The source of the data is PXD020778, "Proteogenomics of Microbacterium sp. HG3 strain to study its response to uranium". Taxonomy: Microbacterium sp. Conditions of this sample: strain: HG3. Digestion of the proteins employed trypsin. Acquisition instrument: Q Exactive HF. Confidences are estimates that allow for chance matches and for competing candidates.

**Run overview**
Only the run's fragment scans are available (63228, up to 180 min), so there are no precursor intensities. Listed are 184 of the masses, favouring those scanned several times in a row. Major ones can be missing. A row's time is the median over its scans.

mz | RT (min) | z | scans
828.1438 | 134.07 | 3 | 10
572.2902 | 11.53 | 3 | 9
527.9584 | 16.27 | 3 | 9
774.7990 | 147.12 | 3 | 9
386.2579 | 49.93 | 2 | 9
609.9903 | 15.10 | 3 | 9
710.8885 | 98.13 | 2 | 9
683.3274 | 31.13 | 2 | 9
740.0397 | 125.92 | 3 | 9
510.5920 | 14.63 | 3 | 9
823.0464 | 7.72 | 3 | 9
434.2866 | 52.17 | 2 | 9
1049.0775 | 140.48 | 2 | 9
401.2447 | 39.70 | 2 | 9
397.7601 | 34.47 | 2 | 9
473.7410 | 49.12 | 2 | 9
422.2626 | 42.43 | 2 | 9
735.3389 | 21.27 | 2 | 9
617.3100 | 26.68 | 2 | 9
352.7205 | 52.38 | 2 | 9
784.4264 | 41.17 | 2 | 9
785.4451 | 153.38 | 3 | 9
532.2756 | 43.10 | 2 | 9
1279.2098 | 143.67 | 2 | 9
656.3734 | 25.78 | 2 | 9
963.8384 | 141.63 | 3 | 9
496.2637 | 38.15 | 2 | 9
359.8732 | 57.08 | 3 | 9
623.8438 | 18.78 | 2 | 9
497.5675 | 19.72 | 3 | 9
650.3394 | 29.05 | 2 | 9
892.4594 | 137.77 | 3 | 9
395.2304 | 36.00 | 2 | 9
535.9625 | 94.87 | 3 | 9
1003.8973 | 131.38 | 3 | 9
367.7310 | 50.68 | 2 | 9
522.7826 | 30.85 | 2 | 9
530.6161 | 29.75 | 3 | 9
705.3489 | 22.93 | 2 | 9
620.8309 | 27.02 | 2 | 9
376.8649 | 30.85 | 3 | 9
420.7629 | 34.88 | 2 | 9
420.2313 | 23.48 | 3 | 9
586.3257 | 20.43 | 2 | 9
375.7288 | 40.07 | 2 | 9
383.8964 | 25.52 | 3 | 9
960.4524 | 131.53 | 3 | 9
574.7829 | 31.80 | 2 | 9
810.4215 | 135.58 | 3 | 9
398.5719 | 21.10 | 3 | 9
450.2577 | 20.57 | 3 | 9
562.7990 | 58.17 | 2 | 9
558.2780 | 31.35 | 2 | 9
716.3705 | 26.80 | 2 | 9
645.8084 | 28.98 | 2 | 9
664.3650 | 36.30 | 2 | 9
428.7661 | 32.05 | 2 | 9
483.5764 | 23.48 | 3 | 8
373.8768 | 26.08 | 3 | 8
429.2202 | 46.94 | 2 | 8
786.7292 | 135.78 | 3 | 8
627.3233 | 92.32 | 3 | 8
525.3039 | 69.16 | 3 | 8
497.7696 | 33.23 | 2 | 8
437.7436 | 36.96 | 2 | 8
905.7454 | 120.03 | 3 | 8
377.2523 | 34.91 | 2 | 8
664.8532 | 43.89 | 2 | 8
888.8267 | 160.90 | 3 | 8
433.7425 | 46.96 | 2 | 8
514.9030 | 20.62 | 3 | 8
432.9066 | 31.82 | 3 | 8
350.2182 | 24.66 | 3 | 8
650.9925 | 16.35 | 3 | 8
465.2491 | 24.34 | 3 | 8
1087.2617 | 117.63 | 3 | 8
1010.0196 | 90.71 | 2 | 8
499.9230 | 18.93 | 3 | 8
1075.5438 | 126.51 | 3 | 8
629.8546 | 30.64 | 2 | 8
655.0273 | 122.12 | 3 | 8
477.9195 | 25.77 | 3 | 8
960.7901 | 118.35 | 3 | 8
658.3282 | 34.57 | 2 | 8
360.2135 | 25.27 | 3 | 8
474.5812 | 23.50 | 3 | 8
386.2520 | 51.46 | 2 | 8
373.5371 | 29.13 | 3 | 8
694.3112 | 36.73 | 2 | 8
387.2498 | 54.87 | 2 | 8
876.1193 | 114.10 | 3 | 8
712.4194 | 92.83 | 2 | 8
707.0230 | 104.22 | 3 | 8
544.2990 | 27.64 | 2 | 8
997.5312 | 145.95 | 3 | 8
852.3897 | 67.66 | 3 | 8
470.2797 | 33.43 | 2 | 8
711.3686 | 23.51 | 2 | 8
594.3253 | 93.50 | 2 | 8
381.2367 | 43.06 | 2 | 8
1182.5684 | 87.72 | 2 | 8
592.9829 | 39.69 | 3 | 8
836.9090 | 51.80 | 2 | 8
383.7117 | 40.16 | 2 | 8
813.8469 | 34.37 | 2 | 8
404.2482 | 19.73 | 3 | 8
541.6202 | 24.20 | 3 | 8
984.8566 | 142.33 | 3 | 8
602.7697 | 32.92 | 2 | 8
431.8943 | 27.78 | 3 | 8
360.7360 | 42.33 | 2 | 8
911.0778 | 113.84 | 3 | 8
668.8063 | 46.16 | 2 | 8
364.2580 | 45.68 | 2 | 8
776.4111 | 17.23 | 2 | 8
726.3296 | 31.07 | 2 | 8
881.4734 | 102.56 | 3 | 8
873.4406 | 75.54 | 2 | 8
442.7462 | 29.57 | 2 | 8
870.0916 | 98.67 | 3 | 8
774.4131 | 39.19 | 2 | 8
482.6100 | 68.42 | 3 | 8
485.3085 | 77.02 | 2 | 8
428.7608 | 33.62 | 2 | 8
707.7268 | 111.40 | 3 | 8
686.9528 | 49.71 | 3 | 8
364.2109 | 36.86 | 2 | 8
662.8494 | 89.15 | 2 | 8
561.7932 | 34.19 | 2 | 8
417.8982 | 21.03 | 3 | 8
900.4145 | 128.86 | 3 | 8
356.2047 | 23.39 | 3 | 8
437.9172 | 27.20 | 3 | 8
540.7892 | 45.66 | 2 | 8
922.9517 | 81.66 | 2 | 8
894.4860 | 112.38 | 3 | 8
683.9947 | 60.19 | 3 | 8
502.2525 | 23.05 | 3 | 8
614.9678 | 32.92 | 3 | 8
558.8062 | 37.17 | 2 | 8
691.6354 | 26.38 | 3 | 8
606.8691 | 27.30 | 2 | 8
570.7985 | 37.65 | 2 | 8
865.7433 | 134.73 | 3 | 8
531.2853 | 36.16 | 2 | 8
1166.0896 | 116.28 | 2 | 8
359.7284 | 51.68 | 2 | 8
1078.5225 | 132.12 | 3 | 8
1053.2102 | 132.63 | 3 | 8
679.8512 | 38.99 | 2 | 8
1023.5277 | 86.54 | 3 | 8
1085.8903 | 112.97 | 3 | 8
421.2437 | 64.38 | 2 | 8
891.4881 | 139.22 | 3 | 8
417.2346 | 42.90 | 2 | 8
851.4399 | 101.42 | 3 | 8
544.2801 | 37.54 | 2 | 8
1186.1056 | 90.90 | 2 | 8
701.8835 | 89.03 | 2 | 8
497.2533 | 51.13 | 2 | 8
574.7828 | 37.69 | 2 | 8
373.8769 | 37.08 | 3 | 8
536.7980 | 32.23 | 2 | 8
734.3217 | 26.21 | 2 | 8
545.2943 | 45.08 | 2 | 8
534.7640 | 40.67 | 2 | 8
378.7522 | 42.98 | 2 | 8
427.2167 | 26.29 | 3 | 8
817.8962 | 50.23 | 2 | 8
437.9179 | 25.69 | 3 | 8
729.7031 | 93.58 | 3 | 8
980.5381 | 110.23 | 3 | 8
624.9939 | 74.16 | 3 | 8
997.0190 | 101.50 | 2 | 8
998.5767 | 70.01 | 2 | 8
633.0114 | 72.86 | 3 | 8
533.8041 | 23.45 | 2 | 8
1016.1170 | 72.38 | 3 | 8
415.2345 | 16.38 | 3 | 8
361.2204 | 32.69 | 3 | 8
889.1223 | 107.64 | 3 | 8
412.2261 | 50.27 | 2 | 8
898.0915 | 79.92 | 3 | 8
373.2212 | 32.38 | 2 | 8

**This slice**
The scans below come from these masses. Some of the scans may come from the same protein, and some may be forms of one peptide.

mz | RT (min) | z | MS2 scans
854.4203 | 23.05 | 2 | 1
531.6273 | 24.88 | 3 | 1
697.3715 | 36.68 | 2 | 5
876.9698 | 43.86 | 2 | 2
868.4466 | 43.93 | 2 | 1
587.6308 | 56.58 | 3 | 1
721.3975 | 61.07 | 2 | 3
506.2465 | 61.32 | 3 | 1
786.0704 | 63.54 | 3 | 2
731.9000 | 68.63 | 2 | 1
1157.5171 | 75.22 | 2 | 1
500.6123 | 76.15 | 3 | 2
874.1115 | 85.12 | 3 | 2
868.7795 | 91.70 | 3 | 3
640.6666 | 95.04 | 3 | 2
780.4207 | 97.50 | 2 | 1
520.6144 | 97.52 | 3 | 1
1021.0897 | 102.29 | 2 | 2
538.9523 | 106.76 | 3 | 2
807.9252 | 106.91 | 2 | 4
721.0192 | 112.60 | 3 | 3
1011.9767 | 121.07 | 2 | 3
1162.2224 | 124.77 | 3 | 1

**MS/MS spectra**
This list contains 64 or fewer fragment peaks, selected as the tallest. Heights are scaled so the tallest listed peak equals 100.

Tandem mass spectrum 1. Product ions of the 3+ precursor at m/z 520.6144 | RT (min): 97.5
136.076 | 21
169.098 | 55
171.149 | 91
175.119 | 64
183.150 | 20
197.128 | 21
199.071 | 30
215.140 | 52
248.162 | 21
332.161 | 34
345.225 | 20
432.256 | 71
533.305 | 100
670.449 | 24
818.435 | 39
Identified fragments: 175.119 y1; 215.140 a2; 345.225 y3; 432.256 y4; 533.305 y5; 818.435 y8
Leading candidate: ELASEIVDGLTSAVR [strong, 90%]
From: Hydantoinase/oxoprolinase family protein (PWF71_03555, A0AAJ5VCK6, Microbacterium maritypicum)

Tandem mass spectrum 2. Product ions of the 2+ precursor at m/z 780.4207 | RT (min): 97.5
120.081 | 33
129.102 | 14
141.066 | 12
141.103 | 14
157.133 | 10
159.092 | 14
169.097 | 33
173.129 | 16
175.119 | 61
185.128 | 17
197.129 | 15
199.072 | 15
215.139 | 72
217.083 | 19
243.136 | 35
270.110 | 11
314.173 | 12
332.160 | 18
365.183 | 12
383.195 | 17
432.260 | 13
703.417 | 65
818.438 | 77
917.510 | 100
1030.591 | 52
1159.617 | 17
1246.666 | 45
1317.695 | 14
The same neutral mass as scan 1, at another charge and at about the same time. Recurring here: that scan's y1, y4 and y8.
Identified fragments: 157.133 int. LA-28; 175.119 y1; 185.128 int. LA; 199.072 int. SE-18; 215.139 a2; 217.083 int. SE; 243.136 b2; 314.173 b3; 383.195 b4-18; 432.260 y4; 703.417 y7; 818.438 y8; 917.510 y9; 1030.591 y10; 1159.617 y11; 1246.666 y12; 1317.695 y13
Leading candidate: ELASEIVDGLTSAVR [very strong, 99%]
From: Hydantoinase/oxoprolinase family protein (PWF71_03555, A0AAJ5VCK6, Microbacterium maritypicum)

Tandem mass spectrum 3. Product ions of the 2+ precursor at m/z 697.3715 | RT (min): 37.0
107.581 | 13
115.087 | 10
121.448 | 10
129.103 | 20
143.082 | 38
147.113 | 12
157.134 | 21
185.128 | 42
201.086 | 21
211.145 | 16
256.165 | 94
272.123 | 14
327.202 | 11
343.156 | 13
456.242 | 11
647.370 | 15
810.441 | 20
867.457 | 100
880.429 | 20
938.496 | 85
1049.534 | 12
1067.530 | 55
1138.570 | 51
Identified fragments: 115.087 a2; 129.103 y1-18; 143.082 b2; 147.113 y1; 157.134 int. AL-28; 185.128 int. AL; 201.086 int. AE; 256.165 b3; 272.123 int. AEA; 327.202 b4; 456.242 b5; 647.370 y6; 810.441 y7; 867.457 y8; 938.496 y9; 1049.534 y10-18; 1067.530 y10; 1138.570 y11
Leading candidate: AALAEAGYTGQTLK [very strong, 99%]
From: ABC transporter substrate-binding protein (PWF71_17355, A0AAJ5VB64, Microbacterium maritypicum)

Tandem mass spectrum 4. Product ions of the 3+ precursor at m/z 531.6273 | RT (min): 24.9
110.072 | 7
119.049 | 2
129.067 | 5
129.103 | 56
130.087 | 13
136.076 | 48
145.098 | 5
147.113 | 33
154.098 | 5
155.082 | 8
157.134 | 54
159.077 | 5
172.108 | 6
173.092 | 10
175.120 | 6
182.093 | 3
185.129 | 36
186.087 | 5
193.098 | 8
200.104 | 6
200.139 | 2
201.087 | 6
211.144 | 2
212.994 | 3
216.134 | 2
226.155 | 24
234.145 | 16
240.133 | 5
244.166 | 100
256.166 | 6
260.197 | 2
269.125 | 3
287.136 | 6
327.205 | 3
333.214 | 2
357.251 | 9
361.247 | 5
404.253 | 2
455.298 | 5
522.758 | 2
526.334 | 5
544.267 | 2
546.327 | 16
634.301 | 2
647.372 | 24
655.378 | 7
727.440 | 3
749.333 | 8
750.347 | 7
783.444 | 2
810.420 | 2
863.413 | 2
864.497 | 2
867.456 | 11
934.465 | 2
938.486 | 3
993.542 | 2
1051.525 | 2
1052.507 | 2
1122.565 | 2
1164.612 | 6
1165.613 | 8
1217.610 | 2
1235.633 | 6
Relative to scan 3, the neutral mass is about 199.13 Da heavier. Shared peaks include that scan's y1, y6, y8 and y9. Moved by the same mass: scan 3's b3 to 455.298 (b5 here), b4 to 526.334 (b6 here), b5 to 655.378 (b7 here).
Identified fragments: 129.103 y1-18; 130.087 y1-17; 136.076 imm(Y); 147.113 y1; 200.139 b2; 256.166 int. AAL; 260.197 y2; 269.125 int. TGQ-18; 287.136 int. TGQ; 327.205 int. AALA; 361.247 y3; 455.298 b5; 526.334 b6; 546.327 y5; 647.372 y6; 655.378 b7; 783.444 b9; 867.456 y8; 938.486 y9
Leading candidate: AKAALAEAGYTGQTLK [very strong, 99%]
From: ABC transporter substrate-binding protein (PWF71_17355, A0AAJ5VB64, Microbacterium maritypicum)

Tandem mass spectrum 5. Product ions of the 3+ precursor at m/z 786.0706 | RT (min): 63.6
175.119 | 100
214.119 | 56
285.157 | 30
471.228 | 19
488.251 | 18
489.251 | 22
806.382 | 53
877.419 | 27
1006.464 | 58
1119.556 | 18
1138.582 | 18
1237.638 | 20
Identified fragments: 175.119 y1; 214.119 b3; 285.157 b4; 471.228 b6; 488.251 y4; 806.382 y7; 877.419 y8; 1006.464 y9; 1119.556 y10; 1138.582 b12; 1237.638 b13
Leading candidate: AAAAADPARTELVIEAGNFPTDR [strong, 90%]

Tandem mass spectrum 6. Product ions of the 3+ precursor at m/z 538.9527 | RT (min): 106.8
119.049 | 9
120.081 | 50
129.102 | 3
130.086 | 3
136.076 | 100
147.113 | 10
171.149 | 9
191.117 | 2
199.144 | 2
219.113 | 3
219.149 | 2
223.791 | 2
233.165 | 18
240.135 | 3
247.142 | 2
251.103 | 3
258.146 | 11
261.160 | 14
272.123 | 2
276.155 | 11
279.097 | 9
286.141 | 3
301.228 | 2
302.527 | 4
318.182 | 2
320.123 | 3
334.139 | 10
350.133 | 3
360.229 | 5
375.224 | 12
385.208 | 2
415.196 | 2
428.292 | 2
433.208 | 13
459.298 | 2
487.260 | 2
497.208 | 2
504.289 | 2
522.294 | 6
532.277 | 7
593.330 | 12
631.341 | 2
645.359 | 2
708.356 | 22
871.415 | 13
Identified fragments: 120.081 imm(F); 129.102 y1-18; 130.086 y1-17; 136.076 imm(Y); 147.113 y1; 171.149 int. VV-28; 191.117 int. AF-28; 199.144 int. VV; 219.113 int. AF; 219.149 int. FV-28; 233.165 a2; 247.142 int. FV; 251.103 int. YD-28; 258.146 y2-18; 261.160 b2; 272.123 int. VDG; 276.155 y2; 279.097 int. YD; 286.141 int. DGL; 318.182 int. AFV; 334.139 int. DAF; 350.133 int. YDA; 360.229 b3; 375.224 y3; 385.208 int. VDGL; 433.208 int. DAFV; 459.298 b4; 504.289 y4-18; 522.294 y4; 593.330 y5; 631.341 b6; 708.356 y6; 871.415 y7
Leading candidate: FIVVDGLYDAFVEK [very strong, 99%]

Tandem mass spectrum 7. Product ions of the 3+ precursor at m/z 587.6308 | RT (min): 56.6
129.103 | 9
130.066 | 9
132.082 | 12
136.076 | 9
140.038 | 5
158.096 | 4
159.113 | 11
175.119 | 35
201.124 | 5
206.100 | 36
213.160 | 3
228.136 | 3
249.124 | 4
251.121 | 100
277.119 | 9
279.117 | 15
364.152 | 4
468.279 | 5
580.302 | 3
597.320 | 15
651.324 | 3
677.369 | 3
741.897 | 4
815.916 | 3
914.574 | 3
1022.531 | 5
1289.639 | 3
Identified fragments: 175.119 y1; 228.136 int. VQ; 249.124 int. FE-28; 251.121 a2; 277.119 int. FE; 279.117 b2; 364.152 int. FES; 468.279 y3; 580.302 y4-17; 597.320 y4; 677.369 y11^2; 741.897 y12^2; 1022.531 y8-17
Leading candidate: MFESVQTLIDEHRR [strong, 90%]
From: Peptide chain release factor 1 (prfA, A0ACD4B258, Microbacterium maritypicum)

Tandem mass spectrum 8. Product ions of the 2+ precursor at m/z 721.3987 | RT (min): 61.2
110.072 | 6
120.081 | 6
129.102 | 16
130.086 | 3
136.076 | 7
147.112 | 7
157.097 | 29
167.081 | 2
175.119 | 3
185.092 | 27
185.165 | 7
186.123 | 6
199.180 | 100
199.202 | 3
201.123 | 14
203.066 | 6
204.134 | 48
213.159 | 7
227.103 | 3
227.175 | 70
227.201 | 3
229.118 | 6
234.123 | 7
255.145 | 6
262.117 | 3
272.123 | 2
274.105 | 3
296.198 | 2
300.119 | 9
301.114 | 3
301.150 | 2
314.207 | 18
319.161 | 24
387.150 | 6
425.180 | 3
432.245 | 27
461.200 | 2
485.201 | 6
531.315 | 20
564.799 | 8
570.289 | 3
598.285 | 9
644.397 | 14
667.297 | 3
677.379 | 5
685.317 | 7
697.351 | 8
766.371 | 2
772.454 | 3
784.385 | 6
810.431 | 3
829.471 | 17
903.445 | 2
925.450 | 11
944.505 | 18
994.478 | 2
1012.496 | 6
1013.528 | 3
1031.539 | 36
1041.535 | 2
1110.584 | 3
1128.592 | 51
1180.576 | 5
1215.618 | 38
Identified fragments: 129.102 y1-18; 130.086 y1-17; 147.112 y1; 157.097 int. SP-28; 167.081 int. SP-18; 185.092 int. SP; 185.165 int. IV-28; 186.123 y2-18; 199.180 a2; 201.123 int. LS; 203.066 int. SD; 204.134 y2; 213.159 int. IV; 227.175 b2; 229.118 int. LD; 272.123 int. SPS; 296.198 b3-18; 300.119 int. PSD; 301.114 int. DGQ; 301.150 y3-18; 314.207 b3; 319.161 y3; 387.150 int. SPSD; 432.245 y4; 485.201 int. PSDGQ; 531.315 y5; 564.799 y11^2; 598.285 int. PSDGQI; 644.397 y6; 772.454 y7; 829.471 y8; 944.505 y9; 1013.528 y10-18; 1031.539 y10; 1110.584 y11-18; 1128.592 y11; 1215.618 y12
Leading candidate: LLSPSDGQIVLDGK [very strong, 99%]

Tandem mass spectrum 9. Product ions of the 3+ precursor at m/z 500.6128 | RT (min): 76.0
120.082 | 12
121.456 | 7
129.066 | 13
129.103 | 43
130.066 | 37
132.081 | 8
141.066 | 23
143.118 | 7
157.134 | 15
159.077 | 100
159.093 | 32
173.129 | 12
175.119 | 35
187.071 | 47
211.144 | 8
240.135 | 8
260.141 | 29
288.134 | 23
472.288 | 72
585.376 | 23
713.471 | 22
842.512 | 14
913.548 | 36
Identified fragments: 159.077 a2; 159.093 imm(W); 175.119 y1; 187.071 b2; 211.144 int. LP; 260.141 int. TW-28; 288.134 int. TW; 472.288 y4; 585.376 y5; 713.471 y6; 842.512 y7; 913.548 y8
Leading candidate: DAITWAEKLPSIR [very strong, 99%]

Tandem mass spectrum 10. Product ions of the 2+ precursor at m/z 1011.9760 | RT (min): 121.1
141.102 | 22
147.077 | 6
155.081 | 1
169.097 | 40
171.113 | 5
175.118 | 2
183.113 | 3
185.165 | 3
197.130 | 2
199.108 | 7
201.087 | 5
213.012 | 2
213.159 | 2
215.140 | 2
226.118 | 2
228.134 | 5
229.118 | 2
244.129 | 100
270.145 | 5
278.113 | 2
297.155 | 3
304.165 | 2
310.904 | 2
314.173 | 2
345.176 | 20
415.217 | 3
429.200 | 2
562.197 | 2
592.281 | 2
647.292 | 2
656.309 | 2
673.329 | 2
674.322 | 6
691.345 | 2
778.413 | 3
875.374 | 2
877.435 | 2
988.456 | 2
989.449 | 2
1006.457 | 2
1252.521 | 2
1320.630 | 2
Identified fragments: 141.102 int. PA-28; 147.077 y2; 169.097 int. PA; 171.113 int. AV; 197.130 int. IT-18; 199.108 int. TP; 201.087 int. AE; 215.140 int. IT; 226.118 y3-18; 228.134 b3; 229.118 int. DI; 244.129 y3; 270.145 int. TPA; 278.113 int. YN; 314.173 int. IAE; 345.176 y4; 415.217 int. AEIT; 429.200 int. DIAE; 562.197 int. WEMD; 592.281 b6; 673.329 b7-18; 674.322 b7-17; 691.345 b7; 877.435 b8; 988.456 b9-18; 989.449 b9-17; 1006.457 b9; 1252.521 b11
Leading candidate: GAVYNSVWEMDIAEITPAG [very strong, 99%]
From: ABC transporter substrate-binding protein (PWF71_17355, A0AAJ5VB64, Microbacterium maritypicum)

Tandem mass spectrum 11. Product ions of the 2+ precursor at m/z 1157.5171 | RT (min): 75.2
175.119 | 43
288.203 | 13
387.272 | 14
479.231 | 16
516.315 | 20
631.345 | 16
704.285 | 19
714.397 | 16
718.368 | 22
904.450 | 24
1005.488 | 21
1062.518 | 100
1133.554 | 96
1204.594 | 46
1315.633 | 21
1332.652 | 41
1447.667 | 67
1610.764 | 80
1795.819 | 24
Identified fragments: 175.119 y1; 288.203 y2; 387.272 y3; 516.315 y4; 631.345 y5; 704.285 b8; 718.368 y6; 904.450 y7; 1005.488 y8; 1062.518 y9; 1133.554 y10; 1204.594 y11; 1315.633 y12-17; 1332.652 y12; 1447.667 y13; 1610.764 y14; 1795.819 y16
Leading candidate: SDASGTNAYDQAAGTWSDEVLR [very strong, 99%]

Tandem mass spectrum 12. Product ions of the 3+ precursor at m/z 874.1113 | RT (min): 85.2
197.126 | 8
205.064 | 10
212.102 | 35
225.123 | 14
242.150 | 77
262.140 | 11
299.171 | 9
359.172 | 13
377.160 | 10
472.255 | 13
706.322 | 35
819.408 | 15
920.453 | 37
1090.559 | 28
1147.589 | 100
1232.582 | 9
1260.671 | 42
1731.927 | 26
Identified fragments: 205.064 int. GM[Oxidation]; 212.102 int. PN; 225.123 b2-17; 242.150 b2; 262.140 y2; 299.171 b3; 359.172 int. PNF; 377.160 y3; 472.255 int. PNFL; 706.322 y6; 819.408 y7; 920.453 y8; 1090.559 y10; 1147.589 y11; 1260.671 y12; 1731.927 y16
Leading candidate: IQGM[Oxidation]EDAKPNFLLGGLTITEVDDK [strong, 90%]
From: ABC transporter substrate-binding protein (PWF71_17355, A0AAJ5VB64, Microbacterium maritypicum)

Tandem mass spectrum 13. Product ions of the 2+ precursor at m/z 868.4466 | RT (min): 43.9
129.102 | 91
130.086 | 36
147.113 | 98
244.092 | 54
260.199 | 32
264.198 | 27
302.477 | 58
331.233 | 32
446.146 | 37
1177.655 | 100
Identified fragments: 129.102 y1-18; 130.086 y1-17; 147.113 y1; 244.092 b2; 260.199 y2; 331.233 y3; 1177.655 y11
Leading candidate: NESDLGGYKDVQVAIK [strong, 90%]
From: Peptide chain release factor 1 (prfA, A0ACD4B258, Microbacterium maritypicum)

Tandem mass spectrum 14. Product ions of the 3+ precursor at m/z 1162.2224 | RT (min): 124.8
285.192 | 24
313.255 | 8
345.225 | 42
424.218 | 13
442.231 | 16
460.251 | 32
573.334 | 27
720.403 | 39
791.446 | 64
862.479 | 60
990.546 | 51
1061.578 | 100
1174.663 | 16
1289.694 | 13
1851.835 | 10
Identified fragments: 345.225 y3; 424.218 b5-18; 442.231 b5; 460.251 y4; 573.334 y5; 720.403 y6; 791.446 y7; 862.479 y8; 990.546 y9; 1061.578 y10; 1174.663 y11; 1289.694 y12
Leading candidate: AGALELEGVWSHIAEASDEDDDIAQAAFLDAVR [strong, 90%]

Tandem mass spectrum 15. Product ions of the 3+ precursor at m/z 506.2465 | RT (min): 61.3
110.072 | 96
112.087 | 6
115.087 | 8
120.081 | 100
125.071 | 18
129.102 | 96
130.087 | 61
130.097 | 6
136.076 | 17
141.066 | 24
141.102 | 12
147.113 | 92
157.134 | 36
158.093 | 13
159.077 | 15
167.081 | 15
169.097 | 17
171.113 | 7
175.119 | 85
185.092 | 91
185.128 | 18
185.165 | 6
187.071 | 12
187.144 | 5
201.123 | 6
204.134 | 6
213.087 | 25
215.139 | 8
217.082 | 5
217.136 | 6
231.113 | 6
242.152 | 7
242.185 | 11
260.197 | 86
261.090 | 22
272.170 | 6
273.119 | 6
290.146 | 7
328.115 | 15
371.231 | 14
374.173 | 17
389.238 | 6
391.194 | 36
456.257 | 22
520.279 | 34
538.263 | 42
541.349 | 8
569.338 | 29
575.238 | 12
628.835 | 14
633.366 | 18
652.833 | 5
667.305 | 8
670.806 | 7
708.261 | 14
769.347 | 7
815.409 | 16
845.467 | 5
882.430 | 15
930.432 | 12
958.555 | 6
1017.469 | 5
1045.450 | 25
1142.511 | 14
Identified fragments: 112.087 imm(R-17); 129.102 y1-18; 130.087 y1-17; 147.113 y1; 185.092 a2; 213.087 b2; 242.185 y2-18; 260.197 y2; 328.115 b3; 371.231 y3-18; 374.173 int. IME; 389.238 y3; 520.279 y4; 633.366 y5; 652.833 y11^2
Leading candidate: DPDDARDVIMEIK [very strong, 99%]
From: Peptide chain release factor 1 (prfA, A0ACD4B258, Microbacterium maritypicum)

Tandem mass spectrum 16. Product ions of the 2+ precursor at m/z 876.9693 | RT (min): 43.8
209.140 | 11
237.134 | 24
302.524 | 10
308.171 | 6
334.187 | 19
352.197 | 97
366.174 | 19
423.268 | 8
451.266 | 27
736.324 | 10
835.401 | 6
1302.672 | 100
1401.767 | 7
Identified fragments: 209.140 int. HV-28; 237.134 int. HV; 334.187 b3-18; 352.197 b3; 451.266 b4; 736.324 y6; 835.401 y7; 1302.672 y12
Leading candidate: ITHVPTGIVVSMQNEK [strong, 90%]
From: Peptide chain release factor 1 (prfA, A0ACD4B258, Microbacterium maritypicum)

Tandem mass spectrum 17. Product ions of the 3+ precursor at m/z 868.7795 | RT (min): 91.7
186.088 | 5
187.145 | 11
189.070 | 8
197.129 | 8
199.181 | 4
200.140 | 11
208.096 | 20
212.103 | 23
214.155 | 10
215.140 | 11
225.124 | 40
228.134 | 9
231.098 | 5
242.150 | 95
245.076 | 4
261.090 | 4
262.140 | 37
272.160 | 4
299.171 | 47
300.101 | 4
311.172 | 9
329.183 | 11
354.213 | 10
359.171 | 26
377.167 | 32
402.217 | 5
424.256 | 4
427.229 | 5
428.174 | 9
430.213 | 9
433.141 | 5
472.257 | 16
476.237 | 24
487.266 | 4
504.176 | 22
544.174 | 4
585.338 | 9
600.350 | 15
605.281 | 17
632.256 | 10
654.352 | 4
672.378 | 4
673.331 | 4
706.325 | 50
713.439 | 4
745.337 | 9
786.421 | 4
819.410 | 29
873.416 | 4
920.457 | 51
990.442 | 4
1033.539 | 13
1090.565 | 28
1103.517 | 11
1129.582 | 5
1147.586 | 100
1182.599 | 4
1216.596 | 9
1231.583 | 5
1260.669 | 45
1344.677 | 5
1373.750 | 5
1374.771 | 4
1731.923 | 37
Against scan 12, this peptide measures about 16.00 Da lighter. Recurring here: that scan's y3, y6, y7, y8, y10, y11, y12 and y16.
Identified fragments: 186.088 int. QG; 187.145 int. LT-28; 189.070 int. GM; 197.129 int. LT-18; 200.140 int. AK; 212.103 int. PN; 214.155 a2; 215.140 int. LT; 225.124 b2-17; 228.134 int. LGG; 231.098 int. TE; 242.150 b2; 245.076 int. ED; 261.090 int. ME; 262.140 y2; 272.160 int. GLT; 299.171 b3; 329.183 int. GGLT; 359.171 int. PNF; 377.167 y3; 402.217 a4; 430.213 b4; 433.141 int. GMED; 472.257 int. PNFL; 476.237 y4; 487.266 int. KPNF; 585.338 int. PNFLL; 605.281 y5; 706.325 y6; 819.410 y7; 873.416 b8; 920.457 y8; 1033.539 y9; 1090.565 y10; 1129.582 y11-18; 1147.586 y11; 1231.583 b11; 1260.669 y12; 1344.677 b12; 1373.750 y13; 1731.923 y16
Leading candidate: IQGMEDAKPNFLLGGLTITEVDDK [very strong, 99%]
From: ABC transporter substrate-binding protein (PWF71_17355, A0AAJ5VB64, Microbacterium maritypicum)

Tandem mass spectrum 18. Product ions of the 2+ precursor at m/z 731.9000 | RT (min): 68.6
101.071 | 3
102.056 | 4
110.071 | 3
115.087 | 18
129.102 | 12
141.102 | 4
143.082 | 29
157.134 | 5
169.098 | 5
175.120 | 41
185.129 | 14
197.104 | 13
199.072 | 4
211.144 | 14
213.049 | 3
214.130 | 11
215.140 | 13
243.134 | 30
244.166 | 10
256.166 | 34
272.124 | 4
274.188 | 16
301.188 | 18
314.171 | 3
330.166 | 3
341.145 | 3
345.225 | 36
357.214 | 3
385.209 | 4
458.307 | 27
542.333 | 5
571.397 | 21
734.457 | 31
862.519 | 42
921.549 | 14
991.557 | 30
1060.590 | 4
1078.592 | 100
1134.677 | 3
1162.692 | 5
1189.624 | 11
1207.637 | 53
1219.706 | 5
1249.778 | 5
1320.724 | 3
Identified fragments: 101.071 imm(Q); 102.056 imm(E); 115.087 a2; 143.082 b2; 157.134 int. AL-28; 175.120 y1; 185.129 int. AL; 215.140 int. LE-28; 243.134 int. LE; 256.166 b3; 274.188 y2; 314.171 int. ALE; 330.166 int. LES; 345.225 y3; 357.214 a4; 385.209 b4; 458.307 y4; 571.397 y5; 734.457 y6; 862.519 y7; 991.557 y8; 1060.590 y9-18; 1078.592 y9; 1189.624 b11; 1207.637 y10; 1320.724 y11
Leading candidate: AALESEQYLLAVR [very strong, 99%]

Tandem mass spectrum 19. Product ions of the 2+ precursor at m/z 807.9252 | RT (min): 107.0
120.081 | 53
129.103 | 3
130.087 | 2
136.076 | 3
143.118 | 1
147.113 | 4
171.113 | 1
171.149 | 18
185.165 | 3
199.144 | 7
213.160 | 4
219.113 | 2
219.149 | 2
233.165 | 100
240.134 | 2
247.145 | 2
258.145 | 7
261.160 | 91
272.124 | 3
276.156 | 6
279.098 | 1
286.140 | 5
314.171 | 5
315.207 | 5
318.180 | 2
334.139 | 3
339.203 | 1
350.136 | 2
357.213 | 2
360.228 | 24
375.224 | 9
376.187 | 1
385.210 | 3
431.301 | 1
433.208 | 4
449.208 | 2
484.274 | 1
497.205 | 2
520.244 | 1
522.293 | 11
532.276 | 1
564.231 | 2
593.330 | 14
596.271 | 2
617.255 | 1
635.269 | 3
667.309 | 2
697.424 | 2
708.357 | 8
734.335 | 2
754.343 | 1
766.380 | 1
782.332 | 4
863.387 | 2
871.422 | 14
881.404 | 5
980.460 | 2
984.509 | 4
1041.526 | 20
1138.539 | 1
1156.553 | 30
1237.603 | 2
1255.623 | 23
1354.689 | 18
The same neutral mass as scan 6, at another charge and at about the same time. Recurring here: scan 6's b3, y1, y2, y3, y4, y5, y6 and y7.
Identified fragments: 120.081 imm(F); 129.103 y1-18; 130.087 y1-17; 136.076 imm(Y); 143.118 int. GL-28; 147.113 y1; 171.113 int. GL; 171.149 int. VV-28; 185.165 int. IV-28; 199.144 int. VV; 213.160 int. IV; 219.113 int. AF; 219.149 int. FV-28; 233.165 a2; 247.145 int. FV; 258.145 y2-18; 261.160 b2; 272.124 int. VDG; 276.156 y2; 279.098 int. YD; 286.140 int. DGL; 314.171 int. VVD; 318.180 int. AFV; 334.139 int. DAF; 350.136 int. YDA; 357.213 y3-18; 360.228 b3; 375.224 y3; 376.187 int. FVE; 385.210 int. VDGL; 433.208 int. DAFV; 497.205 int. YDAF; 522.293 y4; 593.330 y5; 708.357 y6; 871.422 y7; 984.509 y8; 1041.526 y9; 1138.539 y10-18; 1156.553 y10; 1237.603 y11-18; 1255.623 y11; 1354.689 y12
Leading candidate: FIVVDGLYDAFVEK [very strong, 99%]

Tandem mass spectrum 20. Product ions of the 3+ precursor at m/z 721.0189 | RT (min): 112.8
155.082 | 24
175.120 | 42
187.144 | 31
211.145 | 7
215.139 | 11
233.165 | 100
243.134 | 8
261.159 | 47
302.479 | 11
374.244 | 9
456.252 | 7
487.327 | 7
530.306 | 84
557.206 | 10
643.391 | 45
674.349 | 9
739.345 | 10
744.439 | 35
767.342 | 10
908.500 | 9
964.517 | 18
Identified fragments: none made
Leading candidate: unknown

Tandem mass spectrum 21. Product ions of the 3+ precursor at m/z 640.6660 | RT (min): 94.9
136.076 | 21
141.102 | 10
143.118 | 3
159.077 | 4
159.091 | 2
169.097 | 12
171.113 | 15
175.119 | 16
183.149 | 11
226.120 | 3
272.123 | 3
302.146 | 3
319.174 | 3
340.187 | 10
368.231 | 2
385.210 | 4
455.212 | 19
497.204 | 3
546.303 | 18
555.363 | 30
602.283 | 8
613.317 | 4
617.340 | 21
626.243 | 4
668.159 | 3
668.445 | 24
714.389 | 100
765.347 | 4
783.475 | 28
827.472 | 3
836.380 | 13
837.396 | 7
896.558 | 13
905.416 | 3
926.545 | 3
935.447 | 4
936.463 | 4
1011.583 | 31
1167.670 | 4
Identified fragments: 136.076 imm(Y); 141.102 int. AP-28; 143.118 int. AV-28; 159.077 b2; 169.097 int. AP; 171.113 int. AV; 175.119 y1; 226.120 int. PAG; 302.146 y3-17; 319.174 y3; 340.187 int. PIE; 455.212 int. PIED; 497.204 int. DFYA; 546.303 y6; 602.283 int. PIEDF; 617.340 y7; 714.389 y8; 765.347 int. PIEDFY; 827.472 y9; 905.416 b8-18; 926.545 y10
Leading candidate: SAPIEDFYAVIPAGGIGSR [strong, 90%]

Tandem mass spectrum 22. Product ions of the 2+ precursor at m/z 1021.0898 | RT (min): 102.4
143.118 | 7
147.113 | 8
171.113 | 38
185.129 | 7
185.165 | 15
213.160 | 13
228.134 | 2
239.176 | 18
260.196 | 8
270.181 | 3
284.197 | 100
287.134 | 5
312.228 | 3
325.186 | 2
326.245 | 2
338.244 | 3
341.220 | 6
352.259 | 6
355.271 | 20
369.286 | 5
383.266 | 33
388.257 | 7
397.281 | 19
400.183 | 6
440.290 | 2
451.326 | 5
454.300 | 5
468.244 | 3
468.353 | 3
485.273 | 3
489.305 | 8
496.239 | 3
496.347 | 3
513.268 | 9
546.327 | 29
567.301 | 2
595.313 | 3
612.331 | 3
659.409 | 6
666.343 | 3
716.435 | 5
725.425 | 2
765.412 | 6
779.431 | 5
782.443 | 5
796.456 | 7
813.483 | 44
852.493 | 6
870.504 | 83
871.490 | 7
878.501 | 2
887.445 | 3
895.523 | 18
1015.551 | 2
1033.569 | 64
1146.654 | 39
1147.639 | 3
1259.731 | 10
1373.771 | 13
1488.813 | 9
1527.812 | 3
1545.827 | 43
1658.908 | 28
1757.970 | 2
Identified fragments: 143.118 a2; 147.113 y1; 171.113 b2; 185.129 int. AL; 185.165 int. LV-28; 213.160 int. LV; 228.134 int. NL; 260.196 y2; 270.181 int. VLG; 284.197 b3; 287.134 int. GTQ; 325.186 int. GPGL; 326.245 int. LVL; 341.220 int. NLL; 355.271 a4; 383.266 b4; 388.257 y3; 397.281 int. ALVL; 400.183 int. LGDN; 468.353 a5; 489.305 y4; 496.347 b5; 546.327 y5; 659.409 y6; 716.435 y7; 765.412 b8-17; 782.443 b8; 796.456 y8-17; 813.483 y8; 852.493 y9-18; 870.504 y9; 878.501 b9-17; 895.523 b9; 1015.551 y10-18; 1033.569 y10; 1146.654 y11; 1259.731 y12; 1373.771 y13; 1488.813 y14; 1527.812 y15-18; 1545.827 y15; 1658.908 y16; 1757.970 y17
Leading candidate: VALVLGDNLLYGPGLGTQLK [very strong, 99%]
From: Glucose-1-phosphate thymidylyltransferase (rfbA, A0AAD3X119, Microbacterium maritypicum)

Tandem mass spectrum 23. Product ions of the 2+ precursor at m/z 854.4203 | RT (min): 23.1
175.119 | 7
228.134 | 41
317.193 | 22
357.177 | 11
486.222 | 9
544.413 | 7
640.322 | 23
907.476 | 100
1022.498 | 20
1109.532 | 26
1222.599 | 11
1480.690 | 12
Identified fragments: 175.119 y1; 228.134 b2; 317.193 y3; 357.177 b3; 486.222 b4; 640.322 y6; 907.476 y9; 1022.498 y10; 1109.532 y11; 1480.690 y14
Leading candidate: VQEELSDPAVHADAAR [very strong, 99%]
From: Peptide chain release factor 1 (prfA, A0ACD4B258, Microbacterium maritypicum)

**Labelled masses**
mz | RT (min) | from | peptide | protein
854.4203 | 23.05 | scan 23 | VQEELSDPAVHADAAR | prfA
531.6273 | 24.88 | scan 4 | AKAALAEAGYTGQTLK | ABC transporter substrate-binding protein (A0AAJ5VB64)
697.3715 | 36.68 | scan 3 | AALAEAGYTGQTLK | ABC transporter substrate-binding protein (A0AAJ5VB64)
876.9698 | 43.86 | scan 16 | ITHVPTGIVVSMQNEK | prfA
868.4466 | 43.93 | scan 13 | NESDLGGYKDVQVAIK | prfA
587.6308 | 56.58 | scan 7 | MFESVQTLIDEHRR | prfA
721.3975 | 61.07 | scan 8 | LLSPSDGQIVLDGK | -
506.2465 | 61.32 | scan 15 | DPDDARDVIMEIK | prfA
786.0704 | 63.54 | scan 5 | AAAAADPARTELVIEAGNFPTDR | -
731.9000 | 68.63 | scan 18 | AALESEQYLLAVR | -
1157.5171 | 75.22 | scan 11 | SDASGTNAYDQAAGTWSDEVLR | -
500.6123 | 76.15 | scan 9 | DAITWAEKLPSIR | -
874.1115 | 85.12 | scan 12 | IQGM[Oxidation]EDAKPNFLLGGLTITEVDDK | ABC transporter substrate-binding protein (A0AAJ5VB64)
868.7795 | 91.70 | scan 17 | IQGMEDAKPNFLLGGLTITEVDDK | ABC transporter substrate-binding protein (A0AAJ5VB64)
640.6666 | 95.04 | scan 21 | SAPIEDFYAVIPAGGIGSR | -
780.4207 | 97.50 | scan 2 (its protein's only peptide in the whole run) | ELASEIVDGLTSAVR | Hydantoinase/oxoprolinase family protein (A0AAJ5VCK6) (rests on one peptide)
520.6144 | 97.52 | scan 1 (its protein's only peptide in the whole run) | ELASEIVDGLTSAVR | Hydantoinase/oxoprolinase family protein (A0AAJ5VCK6) (rests on one peptide)
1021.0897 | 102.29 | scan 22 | VALVLGDNLLYGPGLGTQLK | rfbA
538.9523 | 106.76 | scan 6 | FIVVDGLYDAFVEK | -
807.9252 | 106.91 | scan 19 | FIVVDGLYDAFVEK | -
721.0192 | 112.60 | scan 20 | unknown | -
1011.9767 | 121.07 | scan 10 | GAVYNSVWEMDIAEITPAG | ABC transporter substrate-binding protein (A0AAJ5VB64)
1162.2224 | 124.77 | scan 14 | AGALELEGVWSHIAEASDEDDDIAQAAFLDAVR | -

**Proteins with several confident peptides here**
- Scans 3, 4, 10, 12 and 17: 4 peptides of ABC transporter substrate-binding protein (PWF71_17355, A0AAJ5VB64, Microbacterium maritypicum). These scans cover residues 127-150, 352-367 and 509-527 of its 527 residues.
- Scans 7, 13, 15, 16 and 23: 5 peptides of Peptide chain release factor 1 (prfA, A0ACD4B258, Microbacterium maritypicum). These scans cover residues 1-30, 97-109, 145-160 and 245-260 of its 359 residues.